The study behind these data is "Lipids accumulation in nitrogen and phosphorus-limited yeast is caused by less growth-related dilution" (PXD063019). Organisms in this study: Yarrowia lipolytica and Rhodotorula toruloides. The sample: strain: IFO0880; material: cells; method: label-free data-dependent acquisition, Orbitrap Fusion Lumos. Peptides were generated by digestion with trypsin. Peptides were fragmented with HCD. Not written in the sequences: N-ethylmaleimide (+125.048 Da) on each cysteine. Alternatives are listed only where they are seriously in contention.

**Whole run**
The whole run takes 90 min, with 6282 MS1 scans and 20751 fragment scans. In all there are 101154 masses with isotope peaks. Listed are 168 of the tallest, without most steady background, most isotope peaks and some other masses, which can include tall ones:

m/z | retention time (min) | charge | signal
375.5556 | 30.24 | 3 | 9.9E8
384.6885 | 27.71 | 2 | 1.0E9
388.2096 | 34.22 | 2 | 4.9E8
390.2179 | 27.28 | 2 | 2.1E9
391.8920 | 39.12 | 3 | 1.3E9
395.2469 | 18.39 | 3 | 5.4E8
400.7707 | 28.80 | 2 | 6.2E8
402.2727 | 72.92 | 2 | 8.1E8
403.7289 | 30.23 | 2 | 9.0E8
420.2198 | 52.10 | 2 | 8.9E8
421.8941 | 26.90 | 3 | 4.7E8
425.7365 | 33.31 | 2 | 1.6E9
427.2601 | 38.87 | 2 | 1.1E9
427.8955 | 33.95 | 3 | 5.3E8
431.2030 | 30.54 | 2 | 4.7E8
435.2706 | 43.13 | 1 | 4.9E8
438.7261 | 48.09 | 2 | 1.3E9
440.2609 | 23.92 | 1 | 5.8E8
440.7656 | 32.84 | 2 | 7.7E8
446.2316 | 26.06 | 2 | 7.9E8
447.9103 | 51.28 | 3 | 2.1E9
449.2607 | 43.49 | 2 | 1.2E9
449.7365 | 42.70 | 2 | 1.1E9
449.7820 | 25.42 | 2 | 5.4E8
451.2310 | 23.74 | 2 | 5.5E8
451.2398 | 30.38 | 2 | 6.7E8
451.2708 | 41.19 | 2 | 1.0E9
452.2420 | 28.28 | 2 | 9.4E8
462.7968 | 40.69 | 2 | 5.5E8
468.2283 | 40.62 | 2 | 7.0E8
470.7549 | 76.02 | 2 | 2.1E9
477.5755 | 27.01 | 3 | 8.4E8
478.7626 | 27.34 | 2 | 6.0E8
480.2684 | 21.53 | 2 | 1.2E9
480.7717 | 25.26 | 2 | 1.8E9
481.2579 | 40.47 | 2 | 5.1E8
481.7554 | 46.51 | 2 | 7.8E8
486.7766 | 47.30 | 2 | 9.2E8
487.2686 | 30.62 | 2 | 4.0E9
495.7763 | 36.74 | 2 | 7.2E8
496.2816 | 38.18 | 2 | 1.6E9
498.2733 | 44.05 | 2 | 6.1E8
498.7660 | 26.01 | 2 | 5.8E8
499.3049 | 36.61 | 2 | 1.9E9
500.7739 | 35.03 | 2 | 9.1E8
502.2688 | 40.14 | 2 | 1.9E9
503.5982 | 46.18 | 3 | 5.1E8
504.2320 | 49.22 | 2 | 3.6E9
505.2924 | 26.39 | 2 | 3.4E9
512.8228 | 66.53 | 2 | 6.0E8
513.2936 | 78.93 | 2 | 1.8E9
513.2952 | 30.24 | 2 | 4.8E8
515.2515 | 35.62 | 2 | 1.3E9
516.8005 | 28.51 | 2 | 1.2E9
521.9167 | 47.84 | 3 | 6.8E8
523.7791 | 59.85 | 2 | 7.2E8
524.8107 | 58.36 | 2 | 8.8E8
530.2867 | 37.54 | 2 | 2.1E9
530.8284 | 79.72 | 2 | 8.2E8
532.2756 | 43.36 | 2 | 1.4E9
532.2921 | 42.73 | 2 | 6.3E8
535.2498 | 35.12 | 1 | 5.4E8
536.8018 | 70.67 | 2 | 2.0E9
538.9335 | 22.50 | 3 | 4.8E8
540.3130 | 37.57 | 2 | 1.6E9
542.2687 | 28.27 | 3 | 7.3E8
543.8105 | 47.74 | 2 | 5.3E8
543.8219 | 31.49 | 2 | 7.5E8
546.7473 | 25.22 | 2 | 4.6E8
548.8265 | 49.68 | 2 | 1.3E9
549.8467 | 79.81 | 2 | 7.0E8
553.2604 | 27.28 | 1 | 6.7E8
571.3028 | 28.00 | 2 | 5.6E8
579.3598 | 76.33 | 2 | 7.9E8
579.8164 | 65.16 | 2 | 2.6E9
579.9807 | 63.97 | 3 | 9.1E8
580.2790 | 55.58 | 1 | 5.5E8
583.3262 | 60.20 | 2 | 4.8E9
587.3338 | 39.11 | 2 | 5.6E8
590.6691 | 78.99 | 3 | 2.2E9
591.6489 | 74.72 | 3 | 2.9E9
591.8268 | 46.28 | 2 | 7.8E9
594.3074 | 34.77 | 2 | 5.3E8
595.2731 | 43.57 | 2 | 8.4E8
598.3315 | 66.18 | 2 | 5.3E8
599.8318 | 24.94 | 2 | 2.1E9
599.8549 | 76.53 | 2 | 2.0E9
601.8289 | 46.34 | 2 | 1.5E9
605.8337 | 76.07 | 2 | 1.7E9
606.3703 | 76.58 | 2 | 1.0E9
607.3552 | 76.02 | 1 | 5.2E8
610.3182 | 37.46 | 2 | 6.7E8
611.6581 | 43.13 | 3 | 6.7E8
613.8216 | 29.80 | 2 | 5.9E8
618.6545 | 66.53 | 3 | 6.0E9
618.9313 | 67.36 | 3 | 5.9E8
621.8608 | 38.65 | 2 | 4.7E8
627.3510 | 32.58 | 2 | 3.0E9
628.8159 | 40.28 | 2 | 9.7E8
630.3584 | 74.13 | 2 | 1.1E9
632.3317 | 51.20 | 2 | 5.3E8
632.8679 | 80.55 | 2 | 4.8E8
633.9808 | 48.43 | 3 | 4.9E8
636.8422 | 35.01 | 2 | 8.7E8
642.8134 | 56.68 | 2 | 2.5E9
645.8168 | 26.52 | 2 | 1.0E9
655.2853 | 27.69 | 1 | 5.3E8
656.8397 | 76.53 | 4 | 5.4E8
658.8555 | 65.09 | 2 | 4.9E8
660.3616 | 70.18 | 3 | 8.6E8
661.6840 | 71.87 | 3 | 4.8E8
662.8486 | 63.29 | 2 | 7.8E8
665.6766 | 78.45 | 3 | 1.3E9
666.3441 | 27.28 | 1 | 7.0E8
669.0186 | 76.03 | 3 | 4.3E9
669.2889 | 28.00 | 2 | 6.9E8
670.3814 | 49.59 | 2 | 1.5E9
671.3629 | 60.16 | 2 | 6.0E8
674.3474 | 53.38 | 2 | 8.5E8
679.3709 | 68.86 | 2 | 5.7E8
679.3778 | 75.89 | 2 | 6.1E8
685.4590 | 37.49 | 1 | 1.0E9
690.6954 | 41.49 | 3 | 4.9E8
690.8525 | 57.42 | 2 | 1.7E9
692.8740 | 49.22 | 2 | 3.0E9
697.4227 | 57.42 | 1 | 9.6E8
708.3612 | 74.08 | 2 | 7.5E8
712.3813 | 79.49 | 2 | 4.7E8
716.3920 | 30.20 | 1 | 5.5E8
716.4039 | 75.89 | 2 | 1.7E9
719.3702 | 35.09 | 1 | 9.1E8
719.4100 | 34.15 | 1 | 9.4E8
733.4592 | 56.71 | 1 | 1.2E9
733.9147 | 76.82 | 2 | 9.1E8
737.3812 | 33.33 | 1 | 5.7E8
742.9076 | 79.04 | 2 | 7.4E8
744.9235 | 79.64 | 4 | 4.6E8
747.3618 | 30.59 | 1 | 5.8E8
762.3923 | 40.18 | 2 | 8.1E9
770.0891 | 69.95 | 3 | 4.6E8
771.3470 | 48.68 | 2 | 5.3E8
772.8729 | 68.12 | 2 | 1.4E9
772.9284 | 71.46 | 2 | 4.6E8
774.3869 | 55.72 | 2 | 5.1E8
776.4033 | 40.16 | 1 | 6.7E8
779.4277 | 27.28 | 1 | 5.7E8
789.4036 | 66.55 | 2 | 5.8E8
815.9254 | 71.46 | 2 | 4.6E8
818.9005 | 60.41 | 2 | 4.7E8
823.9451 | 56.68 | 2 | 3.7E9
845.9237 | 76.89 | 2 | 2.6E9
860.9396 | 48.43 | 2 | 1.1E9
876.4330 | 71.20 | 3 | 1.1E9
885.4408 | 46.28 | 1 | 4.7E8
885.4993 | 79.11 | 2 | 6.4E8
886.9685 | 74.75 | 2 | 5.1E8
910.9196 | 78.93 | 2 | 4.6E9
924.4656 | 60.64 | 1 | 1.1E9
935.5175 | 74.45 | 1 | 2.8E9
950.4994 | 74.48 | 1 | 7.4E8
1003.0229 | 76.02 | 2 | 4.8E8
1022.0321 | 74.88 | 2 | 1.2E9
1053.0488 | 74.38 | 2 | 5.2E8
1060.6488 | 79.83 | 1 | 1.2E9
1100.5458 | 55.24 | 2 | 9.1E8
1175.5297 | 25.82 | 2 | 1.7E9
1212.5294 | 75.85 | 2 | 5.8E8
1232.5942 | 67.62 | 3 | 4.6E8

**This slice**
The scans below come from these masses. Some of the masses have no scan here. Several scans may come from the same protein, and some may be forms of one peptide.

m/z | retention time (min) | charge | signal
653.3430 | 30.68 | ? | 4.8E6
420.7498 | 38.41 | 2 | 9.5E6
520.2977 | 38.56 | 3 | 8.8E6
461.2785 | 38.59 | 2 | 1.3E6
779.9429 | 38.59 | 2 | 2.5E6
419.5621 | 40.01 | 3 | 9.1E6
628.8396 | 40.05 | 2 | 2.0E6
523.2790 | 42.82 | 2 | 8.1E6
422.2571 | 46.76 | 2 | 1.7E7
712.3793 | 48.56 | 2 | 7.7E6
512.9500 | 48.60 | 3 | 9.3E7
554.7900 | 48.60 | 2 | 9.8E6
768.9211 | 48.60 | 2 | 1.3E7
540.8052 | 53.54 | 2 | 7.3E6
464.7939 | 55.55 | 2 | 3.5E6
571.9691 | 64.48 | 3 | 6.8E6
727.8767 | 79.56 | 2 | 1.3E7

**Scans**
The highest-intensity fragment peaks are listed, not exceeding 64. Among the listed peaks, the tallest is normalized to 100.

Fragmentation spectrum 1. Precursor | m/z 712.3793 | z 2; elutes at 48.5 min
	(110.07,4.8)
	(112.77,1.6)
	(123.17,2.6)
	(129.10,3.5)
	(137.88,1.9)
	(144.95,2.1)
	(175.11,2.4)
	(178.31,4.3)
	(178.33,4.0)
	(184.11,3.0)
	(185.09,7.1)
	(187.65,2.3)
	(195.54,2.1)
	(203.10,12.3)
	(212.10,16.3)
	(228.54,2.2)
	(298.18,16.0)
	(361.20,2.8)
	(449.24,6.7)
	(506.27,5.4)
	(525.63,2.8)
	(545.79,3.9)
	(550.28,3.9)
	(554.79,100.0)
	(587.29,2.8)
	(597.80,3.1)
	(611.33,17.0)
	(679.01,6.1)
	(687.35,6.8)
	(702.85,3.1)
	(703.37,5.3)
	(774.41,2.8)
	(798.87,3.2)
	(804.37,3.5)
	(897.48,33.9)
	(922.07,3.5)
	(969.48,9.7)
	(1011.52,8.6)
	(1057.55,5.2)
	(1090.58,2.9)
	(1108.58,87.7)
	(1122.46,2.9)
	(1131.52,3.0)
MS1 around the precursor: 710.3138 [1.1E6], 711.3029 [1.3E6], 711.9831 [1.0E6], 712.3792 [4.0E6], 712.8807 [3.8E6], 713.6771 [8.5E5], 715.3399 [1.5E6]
Peak assignments: 110.07: immonium H | 129.10: y1-H2O | 175.11: a2 | 184.11: int. PN-CO | 185.09: b2-H2O | 203.10: b2 | 212.10: int. PN | 298.18: b3-H2O | 449.24: y8++ | 506.27: y9++ | 545.79: y10-H2O++ | 550.28: y5 | 554.79: y10++ | 611.33: y11++ | 687.35: y6 | 703.37: prec-H2O++ | 897.48: y8 | 1011.52: y9 | 1108.58: y10
Proposed sequence: TTIPNPLHNTSTK
Posterior probability: 99%

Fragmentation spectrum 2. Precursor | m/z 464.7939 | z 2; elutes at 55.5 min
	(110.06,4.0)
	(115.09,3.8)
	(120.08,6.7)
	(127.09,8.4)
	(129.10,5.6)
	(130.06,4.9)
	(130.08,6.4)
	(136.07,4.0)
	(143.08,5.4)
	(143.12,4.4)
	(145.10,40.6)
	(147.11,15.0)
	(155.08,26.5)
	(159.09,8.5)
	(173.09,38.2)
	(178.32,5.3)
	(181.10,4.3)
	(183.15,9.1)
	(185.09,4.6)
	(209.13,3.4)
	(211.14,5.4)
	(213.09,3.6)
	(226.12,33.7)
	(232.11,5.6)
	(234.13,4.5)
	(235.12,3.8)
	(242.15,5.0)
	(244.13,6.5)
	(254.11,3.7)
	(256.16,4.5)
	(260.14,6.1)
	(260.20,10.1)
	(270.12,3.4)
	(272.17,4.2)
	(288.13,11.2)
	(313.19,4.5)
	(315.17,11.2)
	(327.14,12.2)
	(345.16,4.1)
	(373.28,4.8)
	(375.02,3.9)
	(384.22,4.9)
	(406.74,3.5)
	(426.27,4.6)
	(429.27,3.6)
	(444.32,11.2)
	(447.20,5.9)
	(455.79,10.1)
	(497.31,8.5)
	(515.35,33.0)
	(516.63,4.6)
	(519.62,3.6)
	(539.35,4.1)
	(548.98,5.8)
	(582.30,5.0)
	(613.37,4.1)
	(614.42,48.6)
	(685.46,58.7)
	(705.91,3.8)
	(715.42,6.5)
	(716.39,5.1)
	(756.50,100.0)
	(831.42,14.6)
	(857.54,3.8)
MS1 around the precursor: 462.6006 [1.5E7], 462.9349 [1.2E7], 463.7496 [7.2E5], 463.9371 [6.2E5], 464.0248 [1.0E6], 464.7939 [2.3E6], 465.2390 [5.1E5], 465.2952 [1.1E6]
Peak assignments: 115.09: int. AA-CO | 129.10: y1-H2O | 130.08: y1-NH3 | 143.08: int. AA | 145.10: a2 | 147.11: y1 | 155.08: b2-H2O | 173.09: b2 | 226.12: b3-H2O | 242.15: int. AAV | 244.13: b3 | 256.16: int. AAL | 260.20: y2 | 313.19: int. AAVA | 315.17: b4 | 373.28: y3 | 429.27: y9++ | 444.32: y4 | 455.79: prec-H2O++ | 515.35: y5 | 614.42: y6 | 685.46: y7 | 756.50: y8 | 857.54: y9
Proposed sequence: ATAAVAALLK
Posterior probability: 99%

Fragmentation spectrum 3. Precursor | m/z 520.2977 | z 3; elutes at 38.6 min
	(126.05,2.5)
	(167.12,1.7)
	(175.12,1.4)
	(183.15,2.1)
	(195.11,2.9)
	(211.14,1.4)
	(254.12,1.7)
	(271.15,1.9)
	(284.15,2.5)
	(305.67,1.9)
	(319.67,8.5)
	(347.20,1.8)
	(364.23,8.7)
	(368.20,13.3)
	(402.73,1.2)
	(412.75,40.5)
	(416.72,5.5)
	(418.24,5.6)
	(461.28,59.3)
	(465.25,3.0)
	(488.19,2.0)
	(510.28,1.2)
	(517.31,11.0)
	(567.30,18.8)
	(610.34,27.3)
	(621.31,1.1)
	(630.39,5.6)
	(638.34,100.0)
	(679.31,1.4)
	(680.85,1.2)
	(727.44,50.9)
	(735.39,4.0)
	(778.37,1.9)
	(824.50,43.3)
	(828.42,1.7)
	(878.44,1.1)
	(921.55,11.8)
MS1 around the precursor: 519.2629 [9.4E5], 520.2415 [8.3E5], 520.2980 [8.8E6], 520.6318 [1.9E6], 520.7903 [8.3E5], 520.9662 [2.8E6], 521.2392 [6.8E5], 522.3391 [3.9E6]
Peak assignments: 167.12: int. PP-CO | 175.12: y1 | 183.15: int. PI-CO | 195.11: int. PP | 211.14: int. PI | 254.12: b2-NH3 | 271.15: b2 | 284.15: b6++ | 319.67: b7++ | 347.20: y3 | 364.23: y7++ | 412.75: y8++ | 416.72: b9++ | 418.24: y4 | 461.28: y9++ | 465.25: b10++ | 510.28: b5 | 517.31: y5 | 567.30: b6 | 610.34: a7 | 621.31: b7-NH3 | 630.39: y6 | 638.34: b7 | 727.44: y7 | 735.39: b8 | 824.50: y8 | 921.55: y9
Proposed sequence: NRPAAGAPPPIVAATR
Posterior probability: 99%

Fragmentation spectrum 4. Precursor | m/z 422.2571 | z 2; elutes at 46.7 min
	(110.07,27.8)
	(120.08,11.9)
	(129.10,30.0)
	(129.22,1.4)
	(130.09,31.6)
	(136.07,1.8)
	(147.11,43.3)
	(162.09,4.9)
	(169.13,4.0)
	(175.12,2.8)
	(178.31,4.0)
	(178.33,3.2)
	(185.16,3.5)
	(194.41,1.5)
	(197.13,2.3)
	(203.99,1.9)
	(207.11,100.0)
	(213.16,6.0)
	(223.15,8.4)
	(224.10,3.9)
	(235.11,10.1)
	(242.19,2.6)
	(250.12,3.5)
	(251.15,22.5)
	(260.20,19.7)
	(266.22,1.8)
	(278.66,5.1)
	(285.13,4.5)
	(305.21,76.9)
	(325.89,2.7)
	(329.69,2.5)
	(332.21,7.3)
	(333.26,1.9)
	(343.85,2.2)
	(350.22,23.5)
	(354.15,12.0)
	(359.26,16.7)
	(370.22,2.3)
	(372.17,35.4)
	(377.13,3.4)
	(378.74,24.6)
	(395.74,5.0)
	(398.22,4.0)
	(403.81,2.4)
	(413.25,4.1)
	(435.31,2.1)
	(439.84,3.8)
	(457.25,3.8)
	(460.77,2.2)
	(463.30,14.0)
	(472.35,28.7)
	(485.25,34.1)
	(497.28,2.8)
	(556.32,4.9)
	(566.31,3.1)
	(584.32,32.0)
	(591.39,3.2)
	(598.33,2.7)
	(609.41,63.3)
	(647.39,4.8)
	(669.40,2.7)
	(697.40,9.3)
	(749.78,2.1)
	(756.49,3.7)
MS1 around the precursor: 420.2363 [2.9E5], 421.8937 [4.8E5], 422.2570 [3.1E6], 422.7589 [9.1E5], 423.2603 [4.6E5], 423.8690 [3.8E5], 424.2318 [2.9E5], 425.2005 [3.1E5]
Peak assignments: 110.07: immonium H | 120.08: immonium F | 129.10: y1-H2O | 130.09: y1-NH3 | 147.11: y1 | 185.16: int. LV-CO | 207.11: a2 | 213.16: int. LV | 223.15: int. HL-CO | 235.11: b2 | 242.19: y2-H2O | 251.15: int. HL | 260.20: y2 | 285.13: int. FH | 305.21: y5++ | 350.22: int. HLV | 354.15: b3-H2O | 359.26: y3 | 372.17: b3 | 378.74: y6++ | 398.22: int. FHL | 413.25: prec-H2O++ | 457.25: a4 | 463.30: int. HLVL | 472.35: y4 | 485.25: b4 | 497.28: int. FHLV | 556.32: a5 | 566.31: b5-H2O | 584.32: b5 | 609.41: y5 | 697.40: b6
Proposed sequence: SFHLVLK
Posterior probability: 99%

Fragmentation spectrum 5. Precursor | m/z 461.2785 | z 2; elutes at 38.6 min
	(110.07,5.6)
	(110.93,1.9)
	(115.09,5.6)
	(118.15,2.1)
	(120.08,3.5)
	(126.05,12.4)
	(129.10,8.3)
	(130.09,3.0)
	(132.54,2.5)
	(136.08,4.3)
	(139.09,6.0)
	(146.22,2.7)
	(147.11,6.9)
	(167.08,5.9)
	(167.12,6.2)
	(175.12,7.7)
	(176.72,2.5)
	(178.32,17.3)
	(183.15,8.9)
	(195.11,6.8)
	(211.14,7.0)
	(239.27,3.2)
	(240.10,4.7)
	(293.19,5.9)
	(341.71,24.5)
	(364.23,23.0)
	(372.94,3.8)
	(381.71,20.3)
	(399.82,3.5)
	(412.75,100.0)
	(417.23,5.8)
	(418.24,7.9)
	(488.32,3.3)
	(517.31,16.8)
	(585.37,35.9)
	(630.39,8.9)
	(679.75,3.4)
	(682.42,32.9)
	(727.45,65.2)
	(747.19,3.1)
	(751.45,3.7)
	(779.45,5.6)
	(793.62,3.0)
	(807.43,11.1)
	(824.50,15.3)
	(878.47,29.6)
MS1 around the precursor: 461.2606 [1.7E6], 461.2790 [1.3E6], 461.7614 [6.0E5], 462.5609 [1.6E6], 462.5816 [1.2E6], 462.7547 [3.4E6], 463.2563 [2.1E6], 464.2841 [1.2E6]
Against scan 3, this peptide measures about 637.33 Da lighter. The two peak together, so the shorter may have broken off the longer in the ion source. Shared peaks include that scan's y1, y4, y5, y6, y7, y7++, y8 and y8++.
Peak assignments: 167.12: a2 | 175.12: y1 | 183.15: int. PI-CO | 195.11: b2 | 211.14: int. PI | 364.23: y7++ | 412.75: y8++ | 418.24: y4 | 517.31: y5 | 630.39: y6 | 727.45: y7 | 824.50: y8
Proposed sequence: PPPIVAATR
Posterior probability: 99%

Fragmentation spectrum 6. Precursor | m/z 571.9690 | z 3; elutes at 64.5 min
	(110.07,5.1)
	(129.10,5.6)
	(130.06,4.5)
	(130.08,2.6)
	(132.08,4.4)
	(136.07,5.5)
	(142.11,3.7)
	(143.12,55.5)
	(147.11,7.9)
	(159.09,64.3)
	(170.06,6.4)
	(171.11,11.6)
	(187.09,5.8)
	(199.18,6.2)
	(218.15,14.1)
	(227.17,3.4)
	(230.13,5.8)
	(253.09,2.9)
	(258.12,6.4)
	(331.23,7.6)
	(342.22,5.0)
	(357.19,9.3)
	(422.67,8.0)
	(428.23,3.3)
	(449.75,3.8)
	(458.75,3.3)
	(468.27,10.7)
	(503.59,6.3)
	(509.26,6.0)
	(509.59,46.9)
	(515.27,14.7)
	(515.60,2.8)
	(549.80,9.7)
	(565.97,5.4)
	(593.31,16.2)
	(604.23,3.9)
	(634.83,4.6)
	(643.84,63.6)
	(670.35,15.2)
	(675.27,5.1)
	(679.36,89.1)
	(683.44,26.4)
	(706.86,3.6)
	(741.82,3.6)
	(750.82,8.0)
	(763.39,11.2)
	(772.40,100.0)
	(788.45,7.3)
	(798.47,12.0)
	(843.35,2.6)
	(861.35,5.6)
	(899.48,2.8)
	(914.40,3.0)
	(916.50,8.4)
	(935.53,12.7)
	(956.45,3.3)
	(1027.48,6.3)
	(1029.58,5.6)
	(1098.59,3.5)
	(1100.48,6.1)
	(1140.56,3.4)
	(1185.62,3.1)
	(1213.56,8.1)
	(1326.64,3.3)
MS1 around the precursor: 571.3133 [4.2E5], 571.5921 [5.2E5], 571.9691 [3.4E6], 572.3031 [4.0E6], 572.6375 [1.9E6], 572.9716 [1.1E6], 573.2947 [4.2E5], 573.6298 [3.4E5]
Peak assignments: 110.07: immonium H | 129.10: y1-H2O | 130.08: y1-NH3 | 136.07: immonium Y | 143.12: a2 | 147.11: y1 | 159.09: immonium W | 171.11: b2 | 199.18: int. II-CO | 218.15: y2 | 227.17: int. II | 230.13: int. WA-CO | 253.09: int. HD | 258.12: int. WA | 331.23: y3 | 342.22: y7++ | 357.19: b3 | 428.23: b4 | 468.27: y9++ | 549.80: y10++ | 565.97: prec-H2O+++ | 593.31: y11++ | 634.83: y12-H2O++ | 643.84: y12++ | 670.35: y13-H2O++ | 679.36: y13++ | 683.44: y7 | 763.39: y14-H2O++ | 772.40: y14++ | 798.47: y8 | 935.53: y9 | 1098.59: y10 | 1185.62: y11
Proposed sequence: GLWATSYHDPAAIIAK
Posterior probability: 99%

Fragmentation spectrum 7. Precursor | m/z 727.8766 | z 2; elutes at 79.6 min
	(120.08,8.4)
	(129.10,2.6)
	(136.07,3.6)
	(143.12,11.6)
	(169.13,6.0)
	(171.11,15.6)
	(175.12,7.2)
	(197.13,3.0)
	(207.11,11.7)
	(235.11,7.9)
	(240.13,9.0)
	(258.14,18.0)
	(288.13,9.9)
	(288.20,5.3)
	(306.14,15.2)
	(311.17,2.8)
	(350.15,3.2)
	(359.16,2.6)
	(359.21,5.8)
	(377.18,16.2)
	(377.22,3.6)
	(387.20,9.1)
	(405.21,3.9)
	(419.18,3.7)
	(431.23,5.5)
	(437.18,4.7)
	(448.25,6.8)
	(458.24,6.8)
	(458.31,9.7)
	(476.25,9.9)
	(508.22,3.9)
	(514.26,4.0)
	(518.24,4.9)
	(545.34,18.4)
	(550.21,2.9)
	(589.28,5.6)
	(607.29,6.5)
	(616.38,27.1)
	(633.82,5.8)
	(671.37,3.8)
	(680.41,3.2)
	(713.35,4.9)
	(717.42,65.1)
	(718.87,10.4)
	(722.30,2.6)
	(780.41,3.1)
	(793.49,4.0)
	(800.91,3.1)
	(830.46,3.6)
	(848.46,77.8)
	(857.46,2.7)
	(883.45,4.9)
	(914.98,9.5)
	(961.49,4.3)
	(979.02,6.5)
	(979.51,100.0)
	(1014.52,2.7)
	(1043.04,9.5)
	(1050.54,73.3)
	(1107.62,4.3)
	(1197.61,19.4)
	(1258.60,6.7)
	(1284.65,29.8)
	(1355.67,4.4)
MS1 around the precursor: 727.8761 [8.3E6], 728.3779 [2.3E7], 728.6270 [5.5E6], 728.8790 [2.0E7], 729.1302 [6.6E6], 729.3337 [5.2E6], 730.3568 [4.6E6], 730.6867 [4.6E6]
Peak assignments: 120.08: immonium F | 143.12: a2 | 171.11: b2 | 175.12: y1 | 207.11: int. SF-CO | 235.11: int. SF | 240.13: b3-H2O | 258.14: b3 | 288.13: int. ASF-H2O | 288.20: y2 | 306.14: int. ASF | 350.15: int. FAM | 377.18: int. ASFA | 377.22: a4 | 387.20: b4-H2O | 405.21: b4 | 437.18: int. SFAM | 448.25: a5 | 458.24: b5-H2O | 458.31: y4 | 476.25: b5 | 545.34: y5 | 589.28: b6-H2O | 607.29: b6 | 616.38: y6 | 633.82: y12-H2O++ | 717.42: y7 | 718.87: prec-H2O++ | 830.46: y8-H2O | 848.46: y8 | 961.49: y9-H2O | 979.51: y9 | 1050.54: y10 | 1197.61: y11 | 1284.65: y12 | 1355.67: y13
Proposed sequence: VASFAMMTASGLLR
Posterior probability: 99%

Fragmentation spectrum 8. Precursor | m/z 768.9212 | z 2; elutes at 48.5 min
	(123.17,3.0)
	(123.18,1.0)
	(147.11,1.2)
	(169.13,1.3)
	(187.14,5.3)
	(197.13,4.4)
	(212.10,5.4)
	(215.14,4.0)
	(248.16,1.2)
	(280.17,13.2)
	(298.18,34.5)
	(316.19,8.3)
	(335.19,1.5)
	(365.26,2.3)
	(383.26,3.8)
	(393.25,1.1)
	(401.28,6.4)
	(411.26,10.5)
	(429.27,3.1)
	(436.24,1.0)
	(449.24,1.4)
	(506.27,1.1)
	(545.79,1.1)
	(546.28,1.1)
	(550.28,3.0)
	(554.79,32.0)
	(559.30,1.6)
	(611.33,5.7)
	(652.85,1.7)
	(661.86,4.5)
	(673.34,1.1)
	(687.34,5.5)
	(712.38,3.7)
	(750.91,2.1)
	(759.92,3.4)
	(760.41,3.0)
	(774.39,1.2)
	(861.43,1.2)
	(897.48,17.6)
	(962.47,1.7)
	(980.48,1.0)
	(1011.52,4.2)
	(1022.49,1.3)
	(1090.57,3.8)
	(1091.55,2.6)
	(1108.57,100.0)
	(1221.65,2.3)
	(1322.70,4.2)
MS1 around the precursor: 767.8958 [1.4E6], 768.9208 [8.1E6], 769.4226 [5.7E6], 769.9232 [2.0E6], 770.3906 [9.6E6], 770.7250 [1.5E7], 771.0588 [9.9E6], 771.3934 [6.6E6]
Relative to scan 1, this peptide measures about 113.08 Da heavier. The peaks in common include that scan's y6, y8, y8++, y9, y9++, y10, y10++ and y11++. Shifted by that mass: scan 1's b2 to 316.19 (b3 here).
Peak assignments: 147.11: y1 | 187.14: a2 | 197.13: b2-H2O | 212.10: int. PN | 215.14: b2 | 248.16: y2 | 298.18: b3-H2O | 316.19: b3 | 335.19: y3 | 401.28: a4 | 411.26: b4-H2O | 429.27: b4 | 436.24: y4 | 449.24: y8++ | 506.27: y9++ | 545.79: y10-H2O++ | 546.28: y10-NH3++ | 550.28: y5 | 554.79: y10++ | 559.30: int. PNPLH | 611.33: y11++ | 652.85: y12-H2O++ | 661.86: y12++ | 673.34: int. PNPLHN | 687.34: y6 | 712.38: y13++ | 759.92: prec-H2O++ | 760.41: prec-NH3++ | 897.48: y8 | 1011.52: y9 | 1090.57: y10-H2O | 1091.55: y10-NH3 | 1108.57: y10 | 1221.65: y11 | 1322.70: y12
Proposed sequence: LTTIPNPLHNTSTK
Posterior probability: 99%

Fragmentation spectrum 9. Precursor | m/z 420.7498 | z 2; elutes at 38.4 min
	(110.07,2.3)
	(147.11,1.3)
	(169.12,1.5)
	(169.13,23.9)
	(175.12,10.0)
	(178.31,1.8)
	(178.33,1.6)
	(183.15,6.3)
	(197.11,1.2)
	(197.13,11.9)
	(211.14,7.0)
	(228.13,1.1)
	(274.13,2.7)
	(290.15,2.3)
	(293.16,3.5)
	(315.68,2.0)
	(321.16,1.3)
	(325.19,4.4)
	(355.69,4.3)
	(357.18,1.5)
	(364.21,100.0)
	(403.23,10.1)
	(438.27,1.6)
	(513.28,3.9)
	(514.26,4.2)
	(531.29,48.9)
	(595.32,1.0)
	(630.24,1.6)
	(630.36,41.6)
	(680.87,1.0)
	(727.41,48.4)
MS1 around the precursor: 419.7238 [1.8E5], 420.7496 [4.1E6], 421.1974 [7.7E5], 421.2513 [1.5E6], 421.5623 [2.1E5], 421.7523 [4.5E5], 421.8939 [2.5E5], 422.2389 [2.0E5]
Peak assignments: 169.13: int. PV-CO | 175.12: y1 | 183.15: a2 | 197.13: int. PV | 211.14: b2 | 228.13: int. VQ | 290.15: y2 | 315.68: y5++ | 325.19: int. PVQ | 355.69: y6-NH3++ | 357.18: int. QLD | 364.21: y6++ | 403.23: y3 | 438.27: b4 | 513.28: y4-H2O | 514.26: y4-NH3 | 531.29: y4 | 630.36: y5 | 727.41: y6
Proposed sequence: IPVQLDR
Posterior probability: 99%

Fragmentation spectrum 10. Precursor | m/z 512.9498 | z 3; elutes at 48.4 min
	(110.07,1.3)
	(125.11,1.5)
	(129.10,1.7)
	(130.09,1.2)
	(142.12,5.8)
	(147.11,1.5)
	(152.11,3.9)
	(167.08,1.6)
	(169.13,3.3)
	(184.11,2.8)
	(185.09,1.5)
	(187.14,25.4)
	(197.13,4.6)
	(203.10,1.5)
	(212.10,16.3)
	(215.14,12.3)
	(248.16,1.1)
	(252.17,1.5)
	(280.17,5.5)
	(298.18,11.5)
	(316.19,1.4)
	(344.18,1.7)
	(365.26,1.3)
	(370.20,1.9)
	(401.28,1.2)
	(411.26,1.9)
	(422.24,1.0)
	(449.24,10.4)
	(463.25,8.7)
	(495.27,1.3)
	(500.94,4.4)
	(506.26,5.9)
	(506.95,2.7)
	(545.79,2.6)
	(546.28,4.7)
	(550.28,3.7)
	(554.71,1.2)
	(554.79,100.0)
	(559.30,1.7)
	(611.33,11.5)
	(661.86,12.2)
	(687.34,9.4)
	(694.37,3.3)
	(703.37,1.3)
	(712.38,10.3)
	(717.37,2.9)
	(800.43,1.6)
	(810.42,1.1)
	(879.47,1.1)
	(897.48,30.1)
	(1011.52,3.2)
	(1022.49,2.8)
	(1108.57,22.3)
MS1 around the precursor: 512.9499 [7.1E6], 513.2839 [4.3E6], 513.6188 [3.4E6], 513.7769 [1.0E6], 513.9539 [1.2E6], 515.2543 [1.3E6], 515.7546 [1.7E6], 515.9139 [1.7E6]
The same neutral mass as scan 8, in a different charge state and at about the same time. Recurring here: scan 8's y8++, y9, y9++, y10, y10++, y11++, y12++ and y13++.
Peak assignments: 110.07: immonium H | 129.10: y1-H2O | 130.09: y1-NH3 | 147.11: y1 | 184.11: int. PN-CO | 185.09: int. TT-H2O | 187.14: a2 | 197.13: b2-H2O | 203.10: int. TT | 212.10: int. PN | 215.14: b2 | 248.16: y2 | 298.18: b3-H2O | 316.19: b3 | 344.18: y6++ | 411.26: b4-H2O | 422.24: int. IPNP | 449.24: y8++ | 506.26: y9++ | 506.95: prec-H2O+++ | 545.79: y10-H2O++ | 546.28: y10-NH3++ | 550.28: y5 | 554.79: y10++ | 559.30: int. PNPLH | 611.33: y11++ | 661.86: y12++ | 687.34: y6 | 703.37: y13-H2O++ | 712.38: y13++ | 800.43: y7 | 879.47: y8-H2O | 897.48: y8 | 1011.52: y9 | 1108.57: y10
Proposed sequence: LTTIPNPLHNTSTK
Posterior probability: 99%

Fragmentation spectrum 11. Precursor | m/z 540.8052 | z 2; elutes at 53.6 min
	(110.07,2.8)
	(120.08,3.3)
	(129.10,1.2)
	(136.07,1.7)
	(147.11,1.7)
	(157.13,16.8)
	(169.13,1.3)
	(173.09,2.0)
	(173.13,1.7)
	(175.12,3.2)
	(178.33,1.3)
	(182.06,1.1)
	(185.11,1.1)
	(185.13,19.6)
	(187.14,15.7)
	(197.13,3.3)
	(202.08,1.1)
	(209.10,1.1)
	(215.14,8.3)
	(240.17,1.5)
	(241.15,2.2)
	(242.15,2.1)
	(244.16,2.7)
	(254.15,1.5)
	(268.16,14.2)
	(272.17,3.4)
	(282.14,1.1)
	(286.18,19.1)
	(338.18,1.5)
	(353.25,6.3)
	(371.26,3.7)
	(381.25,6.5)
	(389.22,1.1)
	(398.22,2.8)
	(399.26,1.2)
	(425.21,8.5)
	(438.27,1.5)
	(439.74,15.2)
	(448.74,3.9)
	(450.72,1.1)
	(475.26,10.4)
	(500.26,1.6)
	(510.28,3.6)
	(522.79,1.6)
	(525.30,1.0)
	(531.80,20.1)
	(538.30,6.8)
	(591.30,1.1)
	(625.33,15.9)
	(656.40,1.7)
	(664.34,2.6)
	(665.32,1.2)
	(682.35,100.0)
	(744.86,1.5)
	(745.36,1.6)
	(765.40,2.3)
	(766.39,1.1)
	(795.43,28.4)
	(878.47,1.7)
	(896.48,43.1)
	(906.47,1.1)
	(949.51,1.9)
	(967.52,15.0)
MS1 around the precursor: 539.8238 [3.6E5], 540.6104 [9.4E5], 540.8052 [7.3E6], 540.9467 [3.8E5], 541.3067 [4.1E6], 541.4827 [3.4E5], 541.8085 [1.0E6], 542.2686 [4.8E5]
Peak assignments: 136.07: immonium Y | 157.13: a2 | 173.09: int. AT | 175.12: y1 | 185.13: b2 | 187.14: int. TL-CO | 197.13: int. TL-H2O | 215.14: int. TL | 268.16: b3-H2O | 286.18: b3 | 338.18: y2 | 371.26: a4 | 381.25: b4-H2O | 389.22: y7-H2O++ | 398.22: y7++ | 399.26: b4 | 425.21: y3 | 438.27: b5-H2O | 439.74: y8-H2O++ | 448.74: y8++ | 475.26: y9-H2O++ | 525.30: b6-H2O | 531.80: prec-H2O++ | 538.30: y4 | 625.33: y5 | 656.40: b7 | 664.34: y6-H2O | 665.32: y6-NH3 | 682.35: y6 | 795.43: y7 | 878.47: y8-H2O | 896.48: y8 | 949.51: y9-H2O | 967.52: y9
Proposed sequence: LATLGSLSYR
Posterior probability: 99%

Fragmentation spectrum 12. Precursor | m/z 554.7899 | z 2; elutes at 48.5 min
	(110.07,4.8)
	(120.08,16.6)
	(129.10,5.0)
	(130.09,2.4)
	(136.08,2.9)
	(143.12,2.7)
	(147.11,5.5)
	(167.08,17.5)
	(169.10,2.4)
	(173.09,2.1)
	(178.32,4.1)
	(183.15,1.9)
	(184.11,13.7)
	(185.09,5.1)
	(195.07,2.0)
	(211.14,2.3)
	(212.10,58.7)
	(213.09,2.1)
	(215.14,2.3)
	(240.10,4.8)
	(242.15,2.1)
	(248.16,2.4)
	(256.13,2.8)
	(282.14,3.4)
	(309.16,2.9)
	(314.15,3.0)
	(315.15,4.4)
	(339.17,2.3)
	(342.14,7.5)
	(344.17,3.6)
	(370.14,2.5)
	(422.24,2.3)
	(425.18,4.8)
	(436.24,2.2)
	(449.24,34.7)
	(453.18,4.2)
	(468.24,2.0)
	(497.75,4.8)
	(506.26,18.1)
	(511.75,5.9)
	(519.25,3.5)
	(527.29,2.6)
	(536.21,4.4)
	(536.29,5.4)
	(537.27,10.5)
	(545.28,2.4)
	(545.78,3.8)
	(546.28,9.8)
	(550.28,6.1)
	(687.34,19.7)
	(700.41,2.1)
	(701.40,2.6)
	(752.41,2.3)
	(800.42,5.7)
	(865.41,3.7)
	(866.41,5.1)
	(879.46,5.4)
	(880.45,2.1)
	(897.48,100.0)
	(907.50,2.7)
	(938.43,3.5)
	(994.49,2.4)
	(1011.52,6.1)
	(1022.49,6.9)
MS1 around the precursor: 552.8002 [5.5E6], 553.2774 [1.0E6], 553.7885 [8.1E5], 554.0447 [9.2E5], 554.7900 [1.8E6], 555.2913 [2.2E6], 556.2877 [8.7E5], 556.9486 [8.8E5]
Relative to scan 1, this peptide measures about 315.18 Da lighter. Recurring here: that scan's y5, y6, y8, y8++, y9 and y9++.
Peak assignments: 110.07: immonium H | 129.10: y1-H2O | 130.09: y1-NH3 | 147.11: y1 | 183.15: int. PL-CO | 184.11: a2 | 195.07: b2-NH3 | 211.14: int. PL | 212.10: b2 | 248.16: y2 | 309.16: b3 | 344.17: y6++ | 422.24: b4 | 436.24: y4 | 449.24: y8++ | 497.75: y9-NH3++ | 506.26: y9++ | 545.78: prec-H2O++ | 546.28: prec-NH3++ | 550.28: y5 | 687.34: y6 | 800.42: y7 | 879.46: y8-H2O | 880.45: y8-NH3 | 897.48: y8 | 994.49: y9-NH3 | 1011.52: y9
Proposed sequence: PNPLHNTSTK
Posterior probability: 99%

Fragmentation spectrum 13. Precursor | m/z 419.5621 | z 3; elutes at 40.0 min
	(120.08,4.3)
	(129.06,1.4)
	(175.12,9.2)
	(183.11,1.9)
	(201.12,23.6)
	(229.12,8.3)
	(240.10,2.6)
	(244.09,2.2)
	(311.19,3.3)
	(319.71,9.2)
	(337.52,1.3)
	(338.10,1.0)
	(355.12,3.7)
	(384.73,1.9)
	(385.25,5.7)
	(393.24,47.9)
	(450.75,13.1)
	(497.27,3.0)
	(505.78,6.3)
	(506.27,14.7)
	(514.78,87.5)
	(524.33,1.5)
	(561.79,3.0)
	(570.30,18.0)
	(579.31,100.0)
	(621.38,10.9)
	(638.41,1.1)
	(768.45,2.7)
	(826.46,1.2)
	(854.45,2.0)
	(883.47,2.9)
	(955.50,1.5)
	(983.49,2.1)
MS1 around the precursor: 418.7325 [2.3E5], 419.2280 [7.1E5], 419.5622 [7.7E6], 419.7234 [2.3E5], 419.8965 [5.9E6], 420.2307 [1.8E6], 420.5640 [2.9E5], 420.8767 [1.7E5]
Peak assignments: 120.08: immonium F | 175.12: y1 | 201.12: a2 | 229.12: b2 | 244.09: int. QD | 311.19: y5-NH3++ | 319.71: y5++ | 384.73: y6-NH3++ | 385.25: y3 | 393.24: y6++ | 450.75: y7++ | 505.78: y8-H2O++ | 506.27: y8-NH3++ | 514.78: y8++ | 524.33: y4-NH3 | 570.30: y9-H2O++ | 579.31: y9++ | 621.38: y5-NH3 | 638.41: y5 | 768.45: y6-NH3 | 883.47: y7-NH3
Proposed sequence: VEQDFPRPLR
Posterior probability: 99%

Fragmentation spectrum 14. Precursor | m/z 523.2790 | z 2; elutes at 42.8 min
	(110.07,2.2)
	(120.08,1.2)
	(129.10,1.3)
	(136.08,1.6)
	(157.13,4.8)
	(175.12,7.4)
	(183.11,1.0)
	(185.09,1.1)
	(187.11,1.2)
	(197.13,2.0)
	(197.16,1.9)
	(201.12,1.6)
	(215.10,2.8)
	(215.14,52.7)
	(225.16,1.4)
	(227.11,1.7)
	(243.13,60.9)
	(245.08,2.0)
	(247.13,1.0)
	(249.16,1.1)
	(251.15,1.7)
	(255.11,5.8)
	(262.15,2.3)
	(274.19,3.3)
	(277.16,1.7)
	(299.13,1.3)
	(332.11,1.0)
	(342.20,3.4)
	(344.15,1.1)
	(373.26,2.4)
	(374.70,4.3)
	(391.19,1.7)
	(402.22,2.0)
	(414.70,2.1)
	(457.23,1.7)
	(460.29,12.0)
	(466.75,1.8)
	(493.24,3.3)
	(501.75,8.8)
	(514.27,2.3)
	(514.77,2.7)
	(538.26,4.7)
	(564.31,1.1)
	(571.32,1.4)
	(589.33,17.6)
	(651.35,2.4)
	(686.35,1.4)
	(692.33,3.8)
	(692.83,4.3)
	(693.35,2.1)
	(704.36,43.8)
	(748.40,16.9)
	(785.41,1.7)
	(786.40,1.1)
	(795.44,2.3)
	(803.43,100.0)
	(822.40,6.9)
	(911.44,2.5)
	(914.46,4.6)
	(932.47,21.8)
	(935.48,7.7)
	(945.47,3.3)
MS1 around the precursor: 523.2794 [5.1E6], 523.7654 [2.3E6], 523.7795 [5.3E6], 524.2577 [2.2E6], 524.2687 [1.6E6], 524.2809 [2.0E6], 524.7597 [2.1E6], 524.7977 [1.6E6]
Peak assignments: 175.12: y1 | 187.11: int. SV | 215.10: int. VD | 215.14: a2 | 243.13: b2 | 245.08: int. DE | 274.19: y2 | 332.11: int. DES | 342.20: b3 | 344.15: int. EVD | 373.26: y3 | 402.22: y7++ | 457.23: b4 | 460.29: y4 | 514.27: prec-H2O++ | 514.77: prec-NH3++ | 571.32: y5-H2O | 589.33: y5 | 686.35: y6-H2O | 704.36: y6 | 785.41: y7-H2O | 786.40: y7-NH3 | 803.43: y7 | 914.46: y8-H2O | 932.47: y8
Proposed sequence: LEVDESVVR
Posterior probability: 99%

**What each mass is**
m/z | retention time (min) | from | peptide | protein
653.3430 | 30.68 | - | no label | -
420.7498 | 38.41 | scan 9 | IPVQLDR | Structural maintenance of chromosomes protein 5 (A0A0K3CDW1)
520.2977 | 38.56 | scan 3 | NRPAAGAPPPIVAATR | BY PROTMAP: gi|647396024|emb|CDR38046.1| RHTO0S03e02322g1_1 [Rhodosporidium toruloides] (A0A0K3CIV1)
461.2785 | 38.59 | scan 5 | PPPIVAATR | BY PROTMAP: gi|647396024|emb|CDR38046.1| RHTO0S03e02322g1_1 [Rhodosporidium toruloides] (A0A0K3CIV1)
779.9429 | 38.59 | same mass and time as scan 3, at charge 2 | NRPAAGAPPPIVAATR | BY PROTMAP: gi|647396024|emb|CDR38046.1| RHTO0S03e02322g1_1 [Rhodosporidium toruloides] (A0A0K3CIV1)
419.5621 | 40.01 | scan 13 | VEQDFPRPLR | BY PROTMAP: gi|647396024|emb|CDR38046.1| RHTO0S03e02322g1_1 [Rhodosporidium toruloides] (A0A0K3CIV1)
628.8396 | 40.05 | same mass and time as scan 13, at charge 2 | VEQDFPRPLR | BY PROTMAP: gi|647396024|emb|CDR38046.1| RHTO0S03e02322g1_1 [Rhodosporidium toruloides] (A0A0K3CIV1)
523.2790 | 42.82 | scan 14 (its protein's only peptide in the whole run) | LEVDESVVR | General substrate transporter (A0A0K3CAN8) (rests on one peptide)
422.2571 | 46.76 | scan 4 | SFHLVLK | Chitin biosynthesis protein (A0A2T0A5M8)
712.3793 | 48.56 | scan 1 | TTIPNPLHNTSTK | Chitin biosynthesis protein (A0A2T0A5M8)
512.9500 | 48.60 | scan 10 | LTTIPNPLHNTSTK | Chitin biosynthesis protein (A0A2T0A5M8)
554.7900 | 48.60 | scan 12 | PNPLHNTSTK | Chitin biosynthesis protein (A0A2T0A5M8)
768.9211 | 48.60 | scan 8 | LTTIPNPLHNTSTK | Chitin biosynthesis protein (A0A2T0A5M8)
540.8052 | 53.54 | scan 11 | LATLGSLSYR | BY PROTMAP: gi|647396024|emb|CDR38046.1| RHTO0S03e02322g1_1 [Rhodosporidium toruloides] (A0A0K3CIV1)
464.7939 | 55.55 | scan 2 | ATAAVAALLK | Structural maintenance of chromosomes protein 5 (A0A0K3CDW1)
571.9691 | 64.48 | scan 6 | GLWATSYHDPAAIIAK | BY PROTMAP: gi|472588334|gb|EMS25806.1| lupus La protein [Rhodosporidium toruloides NP11] gi|647396121|emb|CDR38144.1| RHTO0S03e04522g1_1 [Rhodosporidium toruloides] (A0A0K3C894)
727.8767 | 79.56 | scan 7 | VASFAMMTASGLLR | Structural maintenance of chromosomes protein 5 (A0A0K3CDW1)

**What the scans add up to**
- Scans 1, 4, 8, 10 and 12: 4 peptides of Chitin biosynthesis protein (AAT19DRAFT_16077, A0A2T0A5M8). These scans cover residues 145-158 and 169-175 of its 492 residues.
- Scans 2, 7 and 9: 3 peptides of Structural maintenance of chromosomes protein 5 (FGENESH: predicted gene_5.146, A0A0K3CDW1). These scans cover residues 244-257, 671-677 and 894-903 of its 1185 residues.
- Scans 3, 5, 11 and 13: 4 peptides of BY PROTMAP: gi|647396024|emb|CDR38046.1| RHTO0S03e02322g1_1 [Rhodosporidium toruloides] (FGENESH: predicted gene_8.126, A0A0K3CIV1). These scans cover residues 510-519, 597-606 and 1100-1115 of its 1205 residues.